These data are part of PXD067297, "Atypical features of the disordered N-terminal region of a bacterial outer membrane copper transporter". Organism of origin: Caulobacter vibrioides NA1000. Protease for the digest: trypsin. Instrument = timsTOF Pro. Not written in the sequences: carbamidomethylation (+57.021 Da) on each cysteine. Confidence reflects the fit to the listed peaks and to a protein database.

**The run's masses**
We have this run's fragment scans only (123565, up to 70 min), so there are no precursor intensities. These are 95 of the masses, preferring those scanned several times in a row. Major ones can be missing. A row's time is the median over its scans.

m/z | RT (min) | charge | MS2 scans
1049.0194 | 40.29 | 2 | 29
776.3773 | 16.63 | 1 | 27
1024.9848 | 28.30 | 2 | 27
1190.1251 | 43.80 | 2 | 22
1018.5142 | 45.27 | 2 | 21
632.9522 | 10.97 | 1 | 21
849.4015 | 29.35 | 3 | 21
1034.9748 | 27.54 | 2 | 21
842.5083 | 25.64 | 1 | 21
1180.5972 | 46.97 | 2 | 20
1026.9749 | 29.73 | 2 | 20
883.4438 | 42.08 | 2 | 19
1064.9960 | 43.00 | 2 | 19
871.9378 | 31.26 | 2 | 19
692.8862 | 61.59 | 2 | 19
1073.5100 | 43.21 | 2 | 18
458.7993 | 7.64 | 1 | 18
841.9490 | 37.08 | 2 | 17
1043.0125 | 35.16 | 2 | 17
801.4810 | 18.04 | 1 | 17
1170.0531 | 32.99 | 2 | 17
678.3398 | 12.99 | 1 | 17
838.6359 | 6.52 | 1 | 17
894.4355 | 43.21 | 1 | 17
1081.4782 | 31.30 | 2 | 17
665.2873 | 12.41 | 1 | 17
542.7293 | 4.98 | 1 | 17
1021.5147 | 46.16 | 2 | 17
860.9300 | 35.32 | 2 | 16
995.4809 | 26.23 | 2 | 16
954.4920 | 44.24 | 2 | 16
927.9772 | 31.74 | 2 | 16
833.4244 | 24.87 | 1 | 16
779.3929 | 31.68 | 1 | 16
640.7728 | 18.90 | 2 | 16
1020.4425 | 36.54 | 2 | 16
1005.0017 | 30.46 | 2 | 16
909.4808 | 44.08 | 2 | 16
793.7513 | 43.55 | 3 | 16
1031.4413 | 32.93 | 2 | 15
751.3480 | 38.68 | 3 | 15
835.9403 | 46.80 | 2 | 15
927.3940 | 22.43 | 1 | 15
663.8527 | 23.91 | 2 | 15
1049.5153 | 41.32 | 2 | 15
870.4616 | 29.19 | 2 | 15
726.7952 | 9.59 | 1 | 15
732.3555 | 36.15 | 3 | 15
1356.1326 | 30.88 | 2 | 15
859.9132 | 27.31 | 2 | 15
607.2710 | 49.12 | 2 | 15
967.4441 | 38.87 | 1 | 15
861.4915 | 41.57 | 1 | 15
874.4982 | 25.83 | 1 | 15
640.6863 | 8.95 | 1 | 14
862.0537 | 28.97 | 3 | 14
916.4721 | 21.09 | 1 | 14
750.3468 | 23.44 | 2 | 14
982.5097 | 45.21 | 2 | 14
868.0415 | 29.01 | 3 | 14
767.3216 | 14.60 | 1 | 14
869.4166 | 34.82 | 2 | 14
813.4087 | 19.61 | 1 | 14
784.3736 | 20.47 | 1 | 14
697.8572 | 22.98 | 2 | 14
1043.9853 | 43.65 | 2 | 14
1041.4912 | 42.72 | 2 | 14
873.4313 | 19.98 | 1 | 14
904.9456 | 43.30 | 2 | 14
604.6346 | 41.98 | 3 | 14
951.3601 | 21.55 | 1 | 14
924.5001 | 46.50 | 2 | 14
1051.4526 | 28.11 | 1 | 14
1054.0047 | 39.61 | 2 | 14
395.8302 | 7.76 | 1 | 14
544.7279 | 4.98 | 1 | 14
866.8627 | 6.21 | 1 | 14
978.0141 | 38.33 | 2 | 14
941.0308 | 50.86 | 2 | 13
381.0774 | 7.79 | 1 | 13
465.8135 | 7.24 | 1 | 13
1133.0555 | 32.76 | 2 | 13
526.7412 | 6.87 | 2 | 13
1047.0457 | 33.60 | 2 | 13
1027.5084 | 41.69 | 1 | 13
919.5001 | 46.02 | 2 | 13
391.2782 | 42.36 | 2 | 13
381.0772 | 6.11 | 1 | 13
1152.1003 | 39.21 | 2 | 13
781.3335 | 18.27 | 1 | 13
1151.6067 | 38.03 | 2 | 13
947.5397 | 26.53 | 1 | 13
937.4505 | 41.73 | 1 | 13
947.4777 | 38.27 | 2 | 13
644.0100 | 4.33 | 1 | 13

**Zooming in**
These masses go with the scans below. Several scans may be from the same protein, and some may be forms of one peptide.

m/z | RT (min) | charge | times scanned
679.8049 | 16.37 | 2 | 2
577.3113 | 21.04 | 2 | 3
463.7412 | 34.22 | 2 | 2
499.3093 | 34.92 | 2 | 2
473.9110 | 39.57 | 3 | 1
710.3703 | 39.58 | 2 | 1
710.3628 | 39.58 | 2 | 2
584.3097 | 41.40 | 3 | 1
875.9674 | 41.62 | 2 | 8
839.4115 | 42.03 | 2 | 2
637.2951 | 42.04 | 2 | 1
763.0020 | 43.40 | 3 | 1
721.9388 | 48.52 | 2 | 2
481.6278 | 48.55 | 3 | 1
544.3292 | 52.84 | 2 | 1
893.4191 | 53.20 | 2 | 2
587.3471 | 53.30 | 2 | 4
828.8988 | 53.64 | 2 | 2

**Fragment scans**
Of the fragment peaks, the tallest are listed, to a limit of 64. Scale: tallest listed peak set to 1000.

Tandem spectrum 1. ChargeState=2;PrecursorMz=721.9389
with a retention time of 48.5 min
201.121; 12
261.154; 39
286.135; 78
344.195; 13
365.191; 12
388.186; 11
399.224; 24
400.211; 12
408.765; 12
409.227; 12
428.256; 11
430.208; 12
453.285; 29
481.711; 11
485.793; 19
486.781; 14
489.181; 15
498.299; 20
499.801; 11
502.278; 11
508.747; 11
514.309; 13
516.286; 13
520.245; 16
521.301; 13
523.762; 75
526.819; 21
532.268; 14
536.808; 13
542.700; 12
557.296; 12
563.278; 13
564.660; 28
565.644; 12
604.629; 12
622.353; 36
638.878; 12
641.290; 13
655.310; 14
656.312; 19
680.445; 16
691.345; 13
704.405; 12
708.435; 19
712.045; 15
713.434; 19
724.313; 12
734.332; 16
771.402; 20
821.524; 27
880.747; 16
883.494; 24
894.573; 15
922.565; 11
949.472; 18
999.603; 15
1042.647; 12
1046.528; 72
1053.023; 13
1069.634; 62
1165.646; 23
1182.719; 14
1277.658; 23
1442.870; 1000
Peaks accounted for: 261.154 y2 +NK, 521.301 y4 +FI, 622.353 y5 +T, 498.299 b4, 708.435 b6 +PI, 821.524 b7 +I, 922.565 b8 +T, 1069.634 b9 +F, 1182.719 b10 +I, 680.445 a6, 894.573 a8, 1442.870 precursor
ID: LRDIPIITFINK
Estimated confidence: very likely, 90%
Source protein: Peptide chain release factor 3 (prfC, A0A0H3C769)

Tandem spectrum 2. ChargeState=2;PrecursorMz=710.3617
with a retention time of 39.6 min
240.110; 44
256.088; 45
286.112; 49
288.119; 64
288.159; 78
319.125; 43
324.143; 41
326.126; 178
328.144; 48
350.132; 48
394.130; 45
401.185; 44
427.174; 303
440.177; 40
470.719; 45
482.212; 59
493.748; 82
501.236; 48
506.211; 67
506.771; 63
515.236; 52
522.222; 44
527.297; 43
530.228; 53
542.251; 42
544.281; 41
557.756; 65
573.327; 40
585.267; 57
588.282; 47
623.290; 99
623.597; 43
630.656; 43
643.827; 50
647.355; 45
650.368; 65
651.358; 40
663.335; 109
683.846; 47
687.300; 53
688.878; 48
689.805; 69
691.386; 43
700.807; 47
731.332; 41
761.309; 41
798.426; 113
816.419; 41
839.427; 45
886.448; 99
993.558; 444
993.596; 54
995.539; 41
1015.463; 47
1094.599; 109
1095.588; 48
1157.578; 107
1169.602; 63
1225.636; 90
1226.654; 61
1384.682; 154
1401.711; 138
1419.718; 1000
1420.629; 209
Peaks accounted for: 650.368 y6, 993.558 y9 +PVF, 1094.599 y10 +T, 1225.636 y11 +M, 326.126 b3 +GHM, 427.174 b4 +T, 623.290 b6 +PV, 506.211 b5-H2O, 557.756 b11-H2O++, 1419.718 precursor
ID: GHMTPVFFGSALR
Estimated confidence: likely, 80%
Runners-up: something unlisted (long shot, 20%)
Source protein: Peptide chain release factor 3 (prfC, A0A0H3C769), if the peptide is right

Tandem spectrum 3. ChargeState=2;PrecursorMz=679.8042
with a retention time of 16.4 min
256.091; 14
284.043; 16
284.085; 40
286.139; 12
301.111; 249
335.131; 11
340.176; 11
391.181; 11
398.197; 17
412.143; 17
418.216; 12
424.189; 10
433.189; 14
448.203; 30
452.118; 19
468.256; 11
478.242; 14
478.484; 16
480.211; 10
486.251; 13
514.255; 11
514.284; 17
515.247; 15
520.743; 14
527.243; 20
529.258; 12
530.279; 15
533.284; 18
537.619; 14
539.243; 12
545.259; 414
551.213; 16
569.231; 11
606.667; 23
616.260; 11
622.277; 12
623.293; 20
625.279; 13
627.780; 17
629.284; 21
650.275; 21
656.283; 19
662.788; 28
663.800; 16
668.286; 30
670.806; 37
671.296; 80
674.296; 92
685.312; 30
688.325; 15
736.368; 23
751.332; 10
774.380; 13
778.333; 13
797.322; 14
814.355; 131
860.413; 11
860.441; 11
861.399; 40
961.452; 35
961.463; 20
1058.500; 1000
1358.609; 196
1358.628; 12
Peaks accounted for: 391.181 y3 +DKE, 448.203 y4 +G, 545.259 y5 +P, 674.296 y6 +E, 961.452 y9 +TSV, 1058.500 y10 +P, 301.111 b3 +NGE, 685.312 b7, 814.355 b8 +E, 527.243 y5-H2O, 656.283 y6-H2O, 520.743 y10-H2O++, 284.085 b3-NH3, 668.286 b7-NH3, 797.322 b8-NH3, 670.806 precursor-H2O++, 671.296 precursor-NH3++, 1358.609 precursor, 286.139 internal PTS
ID: NGEPTSVEPGDKE
Estimated confidence: near certain, 99%
Source protein: Peptide chain release factor 3 (prfC, A0A0H3C769)

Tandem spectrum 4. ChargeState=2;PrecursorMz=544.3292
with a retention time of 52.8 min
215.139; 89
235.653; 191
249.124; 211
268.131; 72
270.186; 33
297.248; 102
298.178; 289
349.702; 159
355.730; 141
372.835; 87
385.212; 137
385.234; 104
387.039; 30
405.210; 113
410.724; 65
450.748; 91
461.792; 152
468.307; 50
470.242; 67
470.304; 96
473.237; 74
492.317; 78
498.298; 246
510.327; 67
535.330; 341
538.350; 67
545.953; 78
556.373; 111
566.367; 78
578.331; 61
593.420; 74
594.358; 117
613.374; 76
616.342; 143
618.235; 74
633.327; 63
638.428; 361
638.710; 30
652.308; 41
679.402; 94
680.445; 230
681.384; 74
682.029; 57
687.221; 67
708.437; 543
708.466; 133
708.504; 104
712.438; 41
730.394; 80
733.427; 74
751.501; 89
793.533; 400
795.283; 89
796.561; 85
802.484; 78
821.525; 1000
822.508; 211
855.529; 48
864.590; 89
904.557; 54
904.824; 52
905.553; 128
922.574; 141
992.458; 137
Compared with scan 1, this peptide measures about 355.22 Da lighter. Recurring here: scan 1's b4, b6, b7 and b8.
Peaks accounted for: 385.212 b3 +LRD, 498.298 b4 +I, 298.178 b5++ +P, 708.437 b6 +I, 821.525 b7 +I, 922.574 b8 +T, 461.792 b8++, 249.124 y2-H2O, 578.331 b5-NH3, 904.557 b8-H2O, 905.553 b8-NH3, 470.304 a4, 680.445 a6, 535.330 precursor-H2O++
ID: LRDIPIITF
Estimated confidence: near certain, 98%
Source protein: Peptide chain release factor 3 (prfC, A0A0H3C769)

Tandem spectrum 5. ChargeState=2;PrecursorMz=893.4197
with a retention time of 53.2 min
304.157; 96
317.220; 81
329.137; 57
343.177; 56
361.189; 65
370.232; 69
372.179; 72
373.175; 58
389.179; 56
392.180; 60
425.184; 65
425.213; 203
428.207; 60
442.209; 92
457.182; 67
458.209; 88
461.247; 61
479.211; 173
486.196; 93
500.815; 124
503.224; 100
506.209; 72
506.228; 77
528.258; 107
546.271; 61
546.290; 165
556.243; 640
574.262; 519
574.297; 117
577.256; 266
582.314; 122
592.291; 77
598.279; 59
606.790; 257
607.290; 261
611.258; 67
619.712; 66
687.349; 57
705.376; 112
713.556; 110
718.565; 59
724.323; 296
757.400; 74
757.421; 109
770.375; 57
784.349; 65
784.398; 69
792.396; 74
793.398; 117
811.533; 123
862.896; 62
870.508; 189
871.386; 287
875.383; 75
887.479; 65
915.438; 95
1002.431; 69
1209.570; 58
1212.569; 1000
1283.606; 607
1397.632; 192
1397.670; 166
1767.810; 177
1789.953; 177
Peaks accounted for: 304.157 y2 +RE, 506.228 y4 +SD, 577.256 y5 +A, 724.323 y6 +F, 871.386 y7 +F, 1002.431 y8 +M, 1212.569 y10 +PI, 606.790 y10++, 1283.606 y11 +A, 389.179 b4, 503.224 b5 +N, 574.262 b6 +A, 784.398 b8 +PI, 915.438 b9 +M, 1209.570 b11 +FF, 598.279 y10-NH3++, 486.196 b5-NH3, 361.189 a4, 546.271 a6, 607.290 y10++ isotope
ID: AMSVNAPIMFFASDRE
Estimated confidence: near certain, 99%
Source protein: Peptide chain release factor 3 (prfC, A0A0H3C769)

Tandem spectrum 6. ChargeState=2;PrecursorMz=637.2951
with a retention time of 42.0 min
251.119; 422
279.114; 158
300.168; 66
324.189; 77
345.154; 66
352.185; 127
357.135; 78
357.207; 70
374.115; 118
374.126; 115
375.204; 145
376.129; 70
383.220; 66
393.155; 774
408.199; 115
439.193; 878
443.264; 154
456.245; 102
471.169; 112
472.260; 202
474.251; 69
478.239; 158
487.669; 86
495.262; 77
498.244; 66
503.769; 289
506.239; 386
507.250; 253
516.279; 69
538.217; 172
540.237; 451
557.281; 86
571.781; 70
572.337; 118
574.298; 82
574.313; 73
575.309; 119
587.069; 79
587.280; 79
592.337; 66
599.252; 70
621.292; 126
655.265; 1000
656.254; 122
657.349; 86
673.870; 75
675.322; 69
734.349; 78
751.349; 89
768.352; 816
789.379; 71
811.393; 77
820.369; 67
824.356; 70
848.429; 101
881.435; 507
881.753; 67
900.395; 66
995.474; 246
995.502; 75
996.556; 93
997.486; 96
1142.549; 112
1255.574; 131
Peaks accounted for: 439.193 y4, 540.237 y5 +T, 655.265 y6 +D, 768.352 y7 +L, 881.435 y8 +L, 995.474 y9 +N, 498.244 y9++, 1142.549 y10 +F, 571.781 y10++, 279.114 b2 +MF, 393.155 b3 +N, 506.239 b4 +L, 734.349 b6 +LD, 376.129 b3-NH3, 251.119 a2, 375.204 internal FNL, 456.245 internal NLLD
ID: MFNLLDTPGHE
Estimated confidence: near certain, 99%
Source protein: Peptide chain release factor 3 (prfC, A0A0H3C769)

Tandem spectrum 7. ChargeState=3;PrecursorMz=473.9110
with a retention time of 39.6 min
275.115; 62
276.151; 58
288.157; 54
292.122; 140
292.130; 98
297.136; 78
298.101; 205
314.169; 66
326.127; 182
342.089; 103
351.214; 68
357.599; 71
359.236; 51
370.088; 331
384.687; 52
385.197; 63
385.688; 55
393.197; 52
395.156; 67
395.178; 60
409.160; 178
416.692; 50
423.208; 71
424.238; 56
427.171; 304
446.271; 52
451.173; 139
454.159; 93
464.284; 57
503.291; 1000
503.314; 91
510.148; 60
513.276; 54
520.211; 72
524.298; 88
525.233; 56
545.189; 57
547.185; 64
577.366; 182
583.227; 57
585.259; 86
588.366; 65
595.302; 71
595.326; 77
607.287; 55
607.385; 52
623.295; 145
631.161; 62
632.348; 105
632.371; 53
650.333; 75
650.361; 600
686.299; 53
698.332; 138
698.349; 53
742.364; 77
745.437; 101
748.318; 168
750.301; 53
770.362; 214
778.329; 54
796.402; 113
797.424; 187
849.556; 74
Peaks accounted for: 359.236 y3 +ALR, 446.271 y4 +S, 503.291 y5 +G, 650.361 y6 +F, 797.424 y7 +F, 326.127 b3 +GHM, 427.171 b4 +T, 623.295 b6 +PV, 770.362 b7 +F, 385.688 b7++, 632.348 y6-H2O, 409.160 b4-H2O, 595.302 a6, 742.364 a7, 292.130 internal FGS
ID: GHMTPVFFGSALR
Estimated confidence: near certain, 99%
Source protein: Peptide chain release factor 3 (prfC, A0A0H3C769)

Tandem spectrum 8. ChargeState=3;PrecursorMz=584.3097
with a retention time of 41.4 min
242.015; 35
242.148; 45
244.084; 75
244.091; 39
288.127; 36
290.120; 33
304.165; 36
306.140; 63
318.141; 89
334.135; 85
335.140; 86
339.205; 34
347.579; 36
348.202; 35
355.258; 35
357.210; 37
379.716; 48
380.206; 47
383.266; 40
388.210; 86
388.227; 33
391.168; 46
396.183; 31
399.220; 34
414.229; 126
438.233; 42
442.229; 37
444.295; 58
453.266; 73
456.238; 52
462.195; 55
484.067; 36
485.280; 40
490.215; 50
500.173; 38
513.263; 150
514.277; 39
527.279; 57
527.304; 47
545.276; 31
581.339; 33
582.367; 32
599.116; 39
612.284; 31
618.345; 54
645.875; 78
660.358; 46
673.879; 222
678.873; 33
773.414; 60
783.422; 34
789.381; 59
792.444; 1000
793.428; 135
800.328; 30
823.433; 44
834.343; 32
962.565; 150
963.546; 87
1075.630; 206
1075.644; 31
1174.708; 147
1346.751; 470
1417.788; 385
Peaks accounted for: 444.295 y4, 348.202 y6++ +NH, 792.444 y7 +P, 453.266 y8++ +I, 962.565 y9 +G, 1075.644 y10 +I, 1174.708 y11 +V, 1346.751 y13 +GD, 673.879 y13++, 1417.788 y14 +A, 334.135 b3 +DAF, 462.195 b5 +AG, 789.381 b8 +DVI, 388.210 y7-NH3++, 306.140 a3, 244.091 internal AGD, 383.266 internal VIGI
ID: DAFAGDVIGIPNHGVLR
Estimated confidence: near certain, 99%
Source protein: Peptide chain release factor 3 (prfC, A0A0H3C769)

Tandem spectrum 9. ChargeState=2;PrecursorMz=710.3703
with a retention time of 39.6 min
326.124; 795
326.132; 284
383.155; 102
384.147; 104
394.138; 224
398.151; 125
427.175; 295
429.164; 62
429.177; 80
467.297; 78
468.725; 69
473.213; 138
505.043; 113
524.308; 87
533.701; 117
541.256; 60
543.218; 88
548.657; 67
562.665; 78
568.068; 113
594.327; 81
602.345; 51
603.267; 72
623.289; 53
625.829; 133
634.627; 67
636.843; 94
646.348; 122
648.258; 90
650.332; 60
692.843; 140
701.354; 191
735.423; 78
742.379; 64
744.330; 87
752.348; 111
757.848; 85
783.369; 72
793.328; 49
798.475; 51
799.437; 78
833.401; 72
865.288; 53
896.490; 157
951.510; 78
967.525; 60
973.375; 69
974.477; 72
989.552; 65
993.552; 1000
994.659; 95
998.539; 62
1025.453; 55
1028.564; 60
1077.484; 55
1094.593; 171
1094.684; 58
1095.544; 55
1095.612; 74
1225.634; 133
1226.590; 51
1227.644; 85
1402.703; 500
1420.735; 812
Same neutral mass as scan 7, at another charge and at about the same time. The peaks in common include that scan's b3, b4 and b6.
Peaks accounted for: 896.490 y8, 993.552 y9 +P, 1094.593 y10 +T, 1225.634 y11 +M, 326.132 b3 +GHM, 427.175 b4 +T, 623.289 b6 +PV, 752.348 b7-H2O, 701.354 precursor-H2O++
ID: GHMTPVFFGSALR
Estimated confidence: likely, 65%
Runners-up: something unlisted (long shot, 35%)
Source protein: Peptide chain release factor 3 (prfC, A0A0H3C769), if the peptide is right

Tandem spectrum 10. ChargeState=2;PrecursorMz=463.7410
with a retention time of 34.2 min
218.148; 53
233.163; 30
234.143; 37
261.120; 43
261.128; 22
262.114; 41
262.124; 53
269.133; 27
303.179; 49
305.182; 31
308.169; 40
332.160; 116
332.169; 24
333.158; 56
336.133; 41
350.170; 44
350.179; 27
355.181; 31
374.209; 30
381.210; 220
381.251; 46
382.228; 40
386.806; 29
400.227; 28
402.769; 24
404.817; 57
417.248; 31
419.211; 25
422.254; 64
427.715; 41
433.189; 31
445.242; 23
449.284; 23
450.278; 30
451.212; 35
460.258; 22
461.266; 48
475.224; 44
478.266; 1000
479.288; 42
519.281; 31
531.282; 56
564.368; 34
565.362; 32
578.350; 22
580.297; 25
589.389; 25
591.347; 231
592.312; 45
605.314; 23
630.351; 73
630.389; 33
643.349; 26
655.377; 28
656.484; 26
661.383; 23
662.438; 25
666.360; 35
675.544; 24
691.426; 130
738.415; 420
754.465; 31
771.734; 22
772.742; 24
Peaks accounted for: 218.148 y2 +AK, 381.210 y3 +Y, 478.266 y4 +P, 591.347 y5 +I, 738.415 y6 +F, 336.133 b3 +GMF, 261.120 internal PY, 332.160 internal PYA, 445.242 internal IPYA
ID: GMFIPYAK
Estimated confidence: near certain, 99%
Source protein: Peptide chain release factor 3 (prfC, A0A0H3C769)

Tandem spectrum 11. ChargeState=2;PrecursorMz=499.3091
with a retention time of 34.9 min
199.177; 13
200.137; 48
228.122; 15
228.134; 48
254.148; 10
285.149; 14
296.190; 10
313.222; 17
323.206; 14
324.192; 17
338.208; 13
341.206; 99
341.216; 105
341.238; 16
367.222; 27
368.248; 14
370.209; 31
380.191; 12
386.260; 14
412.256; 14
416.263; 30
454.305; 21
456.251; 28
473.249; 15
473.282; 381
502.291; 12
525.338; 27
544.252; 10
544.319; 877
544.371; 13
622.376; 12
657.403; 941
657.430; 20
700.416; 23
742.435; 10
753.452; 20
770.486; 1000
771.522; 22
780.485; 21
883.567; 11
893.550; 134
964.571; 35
Peaks accounted for: 416.263 y4, 473.282 y5 +G, 544.319 y6 +A, 657.403 y7 +L, 770.486 y8 +L, 883.567 y9 +I, 228.134 b2 +NI, 341.216 b3 +L, 454.305 b4 +L, 525.338 b5 +A, 456.251 y5-NH3, 753.452 y8-NH3, 323.206 b3-H2O, 324.192 b3-NH3, 200.137 a2, 313.222 a3
ID: NILLAGGAIR
Estimated confidence: near certain, 99%
Source protein: Peptide chain release factor 3 (prfC, A0A0H3C769)

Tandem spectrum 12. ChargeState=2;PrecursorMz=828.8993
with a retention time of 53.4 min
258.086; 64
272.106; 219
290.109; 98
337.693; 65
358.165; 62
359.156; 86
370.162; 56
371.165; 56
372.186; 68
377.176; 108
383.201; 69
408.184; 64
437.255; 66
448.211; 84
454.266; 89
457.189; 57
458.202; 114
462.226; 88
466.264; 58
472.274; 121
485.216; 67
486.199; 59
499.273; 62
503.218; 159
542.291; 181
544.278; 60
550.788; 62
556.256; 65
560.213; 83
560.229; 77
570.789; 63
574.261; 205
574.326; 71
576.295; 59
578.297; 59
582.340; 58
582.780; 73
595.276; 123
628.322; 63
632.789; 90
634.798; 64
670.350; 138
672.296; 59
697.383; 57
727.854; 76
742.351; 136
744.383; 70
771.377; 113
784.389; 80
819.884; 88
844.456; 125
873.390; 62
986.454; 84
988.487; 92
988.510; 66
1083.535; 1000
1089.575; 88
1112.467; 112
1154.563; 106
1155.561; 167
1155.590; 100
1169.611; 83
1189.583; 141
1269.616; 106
Compared with scan 5, this peptide measures about 129.04 Da lighter. The peaks in common include scan 5's b5, b6 and b8. Shifted by that mass: scan 5's y5 to 448.211 (y4 here), y6 to 595.276 (y5 here), y7 to 742.351 (y6 here), y8 to 873.390 (y7 here), y10 to 1083.535 (y9 here).
Peaks accounted for: 377.176 y3 +SDR, 448.211 y4 +A, 595.276 y5 +F, 742.351 y6 +F, 873.390 y7 +M, 986.454 y8 +I, 1083.535 y9 +P, 1154.563 y10 +A, 634.798 y11++ +N, 727.854 y13++ +SV, 503.218 b5, 574.261 b6 +A, 784.389 b8 +PI, 272.106 b3-H2O, 485.216 b5-H2O, 486.199 b5-NH3, 556.256 b6-H2O, 819.884 precursor-H2O++, 372.186 internal SVNA
ID: AMSVNAPIMFFASDR
Estimated confidence: near certain, 99%
Source protein: Peptide chain release factor 3 (prfC, A0A0H3C769)

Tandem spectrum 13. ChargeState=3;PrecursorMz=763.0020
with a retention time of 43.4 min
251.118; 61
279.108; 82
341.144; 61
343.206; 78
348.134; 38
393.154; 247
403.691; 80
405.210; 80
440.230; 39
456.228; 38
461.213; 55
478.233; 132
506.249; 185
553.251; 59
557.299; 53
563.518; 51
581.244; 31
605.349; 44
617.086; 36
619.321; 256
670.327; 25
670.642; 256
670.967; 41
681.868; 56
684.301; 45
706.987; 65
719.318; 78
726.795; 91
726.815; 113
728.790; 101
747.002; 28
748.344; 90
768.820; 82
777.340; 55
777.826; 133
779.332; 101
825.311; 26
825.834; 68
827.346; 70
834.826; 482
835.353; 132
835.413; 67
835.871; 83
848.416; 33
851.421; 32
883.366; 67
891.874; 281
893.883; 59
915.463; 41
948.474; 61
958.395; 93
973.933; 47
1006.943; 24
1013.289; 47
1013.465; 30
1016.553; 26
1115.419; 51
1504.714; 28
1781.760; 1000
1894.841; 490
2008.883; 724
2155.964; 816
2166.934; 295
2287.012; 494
Compared with scan 6, this peptide measures about 1013.41 Da heavier. Shared peaks include that scan's b3 and b4. Moved by the same mass: scan 6's y7 to 1781.760 (y15 here), y8 to 1894.841 (y16 here), y9 to 2008.883 (y17 here), y10 to 2155.964 (y18 here).
Peaks accounted for: 581.244 y9++, 726.795 y12++ +PGH, 777.340 y13++ +T, 834.826 y14++ +D, 1781.760 y15 +L, 1894.841 y16 +L, 2008.883 y17 +N, 2155.964 y18 +F, 719.318 y18+++, 393.154 b3 +MFN, 506.249 b4 +L, 619.321 b5 +L, 835.413 b7 +DT, 768.820 y13-NH3++, 825.834 y14-H2O++, 251.118 a2
ID: MFNLLDTPGHEDFSEDTYR
Estimated confidence: very likely, 90%
Source protein: Peptide chain release factor 3 (prfC, A0A0H3C769)

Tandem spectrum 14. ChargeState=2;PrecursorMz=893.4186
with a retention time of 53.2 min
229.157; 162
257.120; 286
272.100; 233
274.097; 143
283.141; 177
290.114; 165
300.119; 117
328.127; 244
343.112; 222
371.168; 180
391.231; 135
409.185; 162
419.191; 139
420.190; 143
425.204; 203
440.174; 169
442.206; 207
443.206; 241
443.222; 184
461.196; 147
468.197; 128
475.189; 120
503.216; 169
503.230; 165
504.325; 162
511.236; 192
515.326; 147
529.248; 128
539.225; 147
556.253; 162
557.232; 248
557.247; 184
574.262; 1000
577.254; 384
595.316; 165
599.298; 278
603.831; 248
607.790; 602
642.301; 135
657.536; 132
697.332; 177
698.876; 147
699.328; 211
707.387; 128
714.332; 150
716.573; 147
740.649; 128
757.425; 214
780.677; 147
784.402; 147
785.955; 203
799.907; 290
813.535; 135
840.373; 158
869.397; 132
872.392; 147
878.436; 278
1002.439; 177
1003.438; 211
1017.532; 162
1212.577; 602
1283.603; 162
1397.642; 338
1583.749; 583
Same precursor as scan 5 and at about the same time. Recurring here: scan 5's b5, b6, b8, y5, y8, y10 and y11.
Peaks accounted for: 419.191 y3 +DRE, 577.254 y5 +AS, 1002.439 y8 +MFF, 1212.577 y10 +PI, 1283.603 y11 +A, 642.301 y11++, 1397.642 y12 +N, 699.328 y12++, 1583.749 y14 +SV, 290.114 b3 +AMS, 503.230 b5 +VN, 574.262 b6 +A, 784.402 b8 +PI, 371.168 b4-H2O, 556.253 b6-H2O, 557.232 b6-NH3, 283.141 internal NAP, 1003.438 y8 isotope
ID: AMSVNAPIMFFASDRE
Estimated confidence: near certain, 99%
Source protein: Peptide chain release factor 3 (prfC, A0A0H3C769)

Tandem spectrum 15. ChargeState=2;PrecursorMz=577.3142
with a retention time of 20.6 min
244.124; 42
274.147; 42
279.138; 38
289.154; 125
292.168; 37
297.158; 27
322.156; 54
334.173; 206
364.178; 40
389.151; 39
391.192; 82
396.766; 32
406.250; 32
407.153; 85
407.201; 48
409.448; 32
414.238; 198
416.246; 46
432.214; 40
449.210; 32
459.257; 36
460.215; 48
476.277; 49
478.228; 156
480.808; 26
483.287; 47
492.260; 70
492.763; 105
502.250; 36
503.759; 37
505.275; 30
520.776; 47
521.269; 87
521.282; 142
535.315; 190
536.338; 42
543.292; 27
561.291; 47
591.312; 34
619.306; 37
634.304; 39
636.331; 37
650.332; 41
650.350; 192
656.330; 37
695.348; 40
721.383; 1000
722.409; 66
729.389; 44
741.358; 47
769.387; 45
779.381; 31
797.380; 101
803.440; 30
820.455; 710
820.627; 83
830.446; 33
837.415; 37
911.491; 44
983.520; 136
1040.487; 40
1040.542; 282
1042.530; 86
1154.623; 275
Peaks accounted for: 535.315 y4, 650.350 y5 +D, 721.383 y6 +A, 820.455 y7 +V, 983.520 y8 +Y, 492.260 y8++, 1040.542 y9 +G, 520.776 y9++, 334.173 b3 +IGY, 619.306 b6 +VAD, 803.440 y7-NH3, 729.389 b7-H2O, 591.312 a6, 478.228 internal ADKY
ID: IGYVADKYPK
Estimated confidence: near certain, 99%
Source protein: Peptide chain release factor 3 (prfC, A0A0H3C769)

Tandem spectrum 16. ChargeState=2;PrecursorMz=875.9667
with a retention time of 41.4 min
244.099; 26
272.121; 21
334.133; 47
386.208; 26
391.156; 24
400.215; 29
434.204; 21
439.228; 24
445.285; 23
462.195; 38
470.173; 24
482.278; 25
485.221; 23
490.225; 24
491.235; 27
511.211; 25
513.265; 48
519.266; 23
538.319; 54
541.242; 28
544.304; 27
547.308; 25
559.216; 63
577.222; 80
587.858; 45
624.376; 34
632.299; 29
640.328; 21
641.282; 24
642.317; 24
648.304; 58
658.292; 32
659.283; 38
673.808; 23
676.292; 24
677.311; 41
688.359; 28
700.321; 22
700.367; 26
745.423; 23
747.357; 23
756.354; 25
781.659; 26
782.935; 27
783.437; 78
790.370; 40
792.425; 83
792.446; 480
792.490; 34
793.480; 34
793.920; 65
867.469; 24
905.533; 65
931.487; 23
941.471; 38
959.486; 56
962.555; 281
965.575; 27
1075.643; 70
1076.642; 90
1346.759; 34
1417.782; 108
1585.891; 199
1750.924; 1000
The same neutral mass as scan 8, at another charge and at about the same time. Shared peaks include that scan's b5, y7, y9, y10, y13 and y14.
Peaks accounted for: 792.446 y7, 905.533 y8 +I, 962.555 y9 +G, 1075.643 y10 +I, 538.319 y10++, 587.858 y11++ +V, 1346.759 y13 +GD, 1417.782 y14 +A, 782.935 y15++ +F, 462.195 b5, 577.222 b6 +D, 676.292 b7 +V, 959.486 b10 +IGI, 559.216 b6-H2O, 658.292 b7-H2O, 941.471 b10-H2O, 434.204 a5, 648.304 a7, 931.487 a10, 867.469 precursor-NH3++, 1750.924 precursor, 1076.642 y10 isotope
ID: DAFAGDVIGIPNHGVLR
Estimated confidence: near certain, 99%
Source protein: Peptide chain release factor 3 (prfC, A0A0H3C769)

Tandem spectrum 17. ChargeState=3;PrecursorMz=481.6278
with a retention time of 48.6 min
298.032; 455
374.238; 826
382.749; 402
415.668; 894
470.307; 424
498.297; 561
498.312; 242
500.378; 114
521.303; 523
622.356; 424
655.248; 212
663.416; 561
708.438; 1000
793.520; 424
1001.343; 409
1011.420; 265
The same neutral mass as scan 1, at another charge and at about the same time. The peaks in common include that scan's b4, b6, y4 and y5.
Peaks accounted for: 374.238 y3 +INK, 521.303 y4 +F, 622.356 y5 +T, 498.297 b4, 708.438 b6 +PI, 470.307 a4
ID: LRDIPIITFINK
Estimated confidence: very likely, 90%
Source protein: Peptide chain release factor 3 (prfC, A0A0H3C769)

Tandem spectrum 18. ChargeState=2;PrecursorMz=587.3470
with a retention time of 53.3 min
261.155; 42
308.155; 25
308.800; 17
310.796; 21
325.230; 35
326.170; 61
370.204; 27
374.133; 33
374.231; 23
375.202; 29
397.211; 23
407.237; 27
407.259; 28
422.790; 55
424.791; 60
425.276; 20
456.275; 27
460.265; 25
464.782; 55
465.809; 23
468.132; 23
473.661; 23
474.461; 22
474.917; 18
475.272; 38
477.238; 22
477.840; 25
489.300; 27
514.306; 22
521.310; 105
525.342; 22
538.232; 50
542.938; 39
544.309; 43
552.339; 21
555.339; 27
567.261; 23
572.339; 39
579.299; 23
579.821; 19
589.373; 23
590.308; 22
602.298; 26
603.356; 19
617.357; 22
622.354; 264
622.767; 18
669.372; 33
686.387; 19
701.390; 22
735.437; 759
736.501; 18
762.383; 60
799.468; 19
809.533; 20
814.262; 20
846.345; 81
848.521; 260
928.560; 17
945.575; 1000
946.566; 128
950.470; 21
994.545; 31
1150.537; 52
Against scan 1, this peptide measures about 269.18 Da lighter. Recurring here: that scan's y2, y4 and y5. Shifted by that mass: scan 1's b7 to 552.339 (b5 here).
Peaks accounted for: 261.155 y2 +NK, 521.310 y4 +FI, 622.354 y5 +T, 735.437 y6 +I, 848.521 y7 +I, 945.575 y8 +P, 326.170 b3 +DIP, 552.339 b5 +II, 464.782 y8-NH3++, 375.202 internal FIN, 425.276 internal PIIT, 572.339 internal PIITF
ID: DIPIITFINK
Estimated confidence: near certain, 99%
Source protein: Peptide chain release factor 3 (prfC, A0A0H3C769)

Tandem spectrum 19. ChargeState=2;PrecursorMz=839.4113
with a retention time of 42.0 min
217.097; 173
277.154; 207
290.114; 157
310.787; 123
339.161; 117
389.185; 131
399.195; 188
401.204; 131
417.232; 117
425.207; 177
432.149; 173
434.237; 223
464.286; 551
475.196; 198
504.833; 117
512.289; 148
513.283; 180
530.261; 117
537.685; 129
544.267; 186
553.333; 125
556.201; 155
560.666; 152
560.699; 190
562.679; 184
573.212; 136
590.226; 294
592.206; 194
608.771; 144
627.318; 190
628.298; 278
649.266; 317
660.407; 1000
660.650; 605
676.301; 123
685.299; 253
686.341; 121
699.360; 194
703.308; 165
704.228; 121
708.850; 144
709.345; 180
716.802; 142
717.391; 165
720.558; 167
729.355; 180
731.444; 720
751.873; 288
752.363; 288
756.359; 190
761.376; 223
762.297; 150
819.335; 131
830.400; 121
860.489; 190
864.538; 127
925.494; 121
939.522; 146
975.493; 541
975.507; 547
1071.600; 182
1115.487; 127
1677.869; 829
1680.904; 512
Peaks accounted for: 464.286 y4, 660.407 y6 +PV, 731.444 y7 +A, 860.489 y8 +E, 975.507 y9 +D, 290.114 b3 +SAM, 475.196 b5 +GQ, 590.226 b6 +D, 703.308 b7 +I, 686.341 y13-NH3++, 751.873 y14-NH3++, 685.299 b7-H2O, 830.400 precursor-H2O++
ID: SAMGQDIDEAPVFLGK
Estimated confidence: near certain, 99%
Source protein: Peptide chain release factor 3 (prfC, A0A0H3C769)

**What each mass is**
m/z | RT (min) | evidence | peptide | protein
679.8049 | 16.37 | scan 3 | NGEPTSVEPGDKE | prfC
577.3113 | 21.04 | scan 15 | IGYVADKYPK | prfC
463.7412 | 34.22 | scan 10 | GMFIPYAK | prfC
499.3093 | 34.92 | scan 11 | NILLAGGAIR | prfC
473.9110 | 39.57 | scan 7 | GHMTPVFFGSALR | prfC
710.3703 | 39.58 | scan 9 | GHMTPVFFGSALR (uncertain) | prfC, if the peptide is right
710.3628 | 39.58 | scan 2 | GHMTPVFFGSALR (uncertain) | prfC, if the peptide is right
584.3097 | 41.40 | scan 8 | DAFAGDVIGIPNHGVLR | prfC
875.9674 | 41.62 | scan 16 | DAFAGDVIGIPNHGVLR | prfC
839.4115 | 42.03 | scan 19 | SAMGQDIDEAPVFLGK | prfC
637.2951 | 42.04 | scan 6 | MFNLLDTPGHE | prfC
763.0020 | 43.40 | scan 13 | MFNLLDTPGHEDFSEDTYR | prfC
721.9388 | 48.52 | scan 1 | LRDIPIITFINK | prfC
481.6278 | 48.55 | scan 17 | LRDIPIITFINK | prfC
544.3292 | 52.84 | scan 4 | LRDIPIITF | prfC
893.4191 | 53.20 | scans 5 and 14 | AMSVNAPIMFFASDRE | prfC
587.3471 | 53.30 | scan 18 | DIPIITFINK | prfC
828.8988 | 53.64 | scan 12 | AMSVNAPIMFFASDR | prfC

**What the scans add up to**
- Scans 1, 3, 4, 5, 6, 7, 8, 10, 11, 12, 13, 14, 15, 16, 17, 18 and 19: 14 peptides of Peptide chain release factor 3 (prfC, A0A0H3C769). These scans cover residues 31-40, 82-100, 131-142, 187-194, 250-262, 288-300, 344-359, 363-379, 495-510 and 515-524 of its 534 residues. Scans 2 and 9 may belong here too.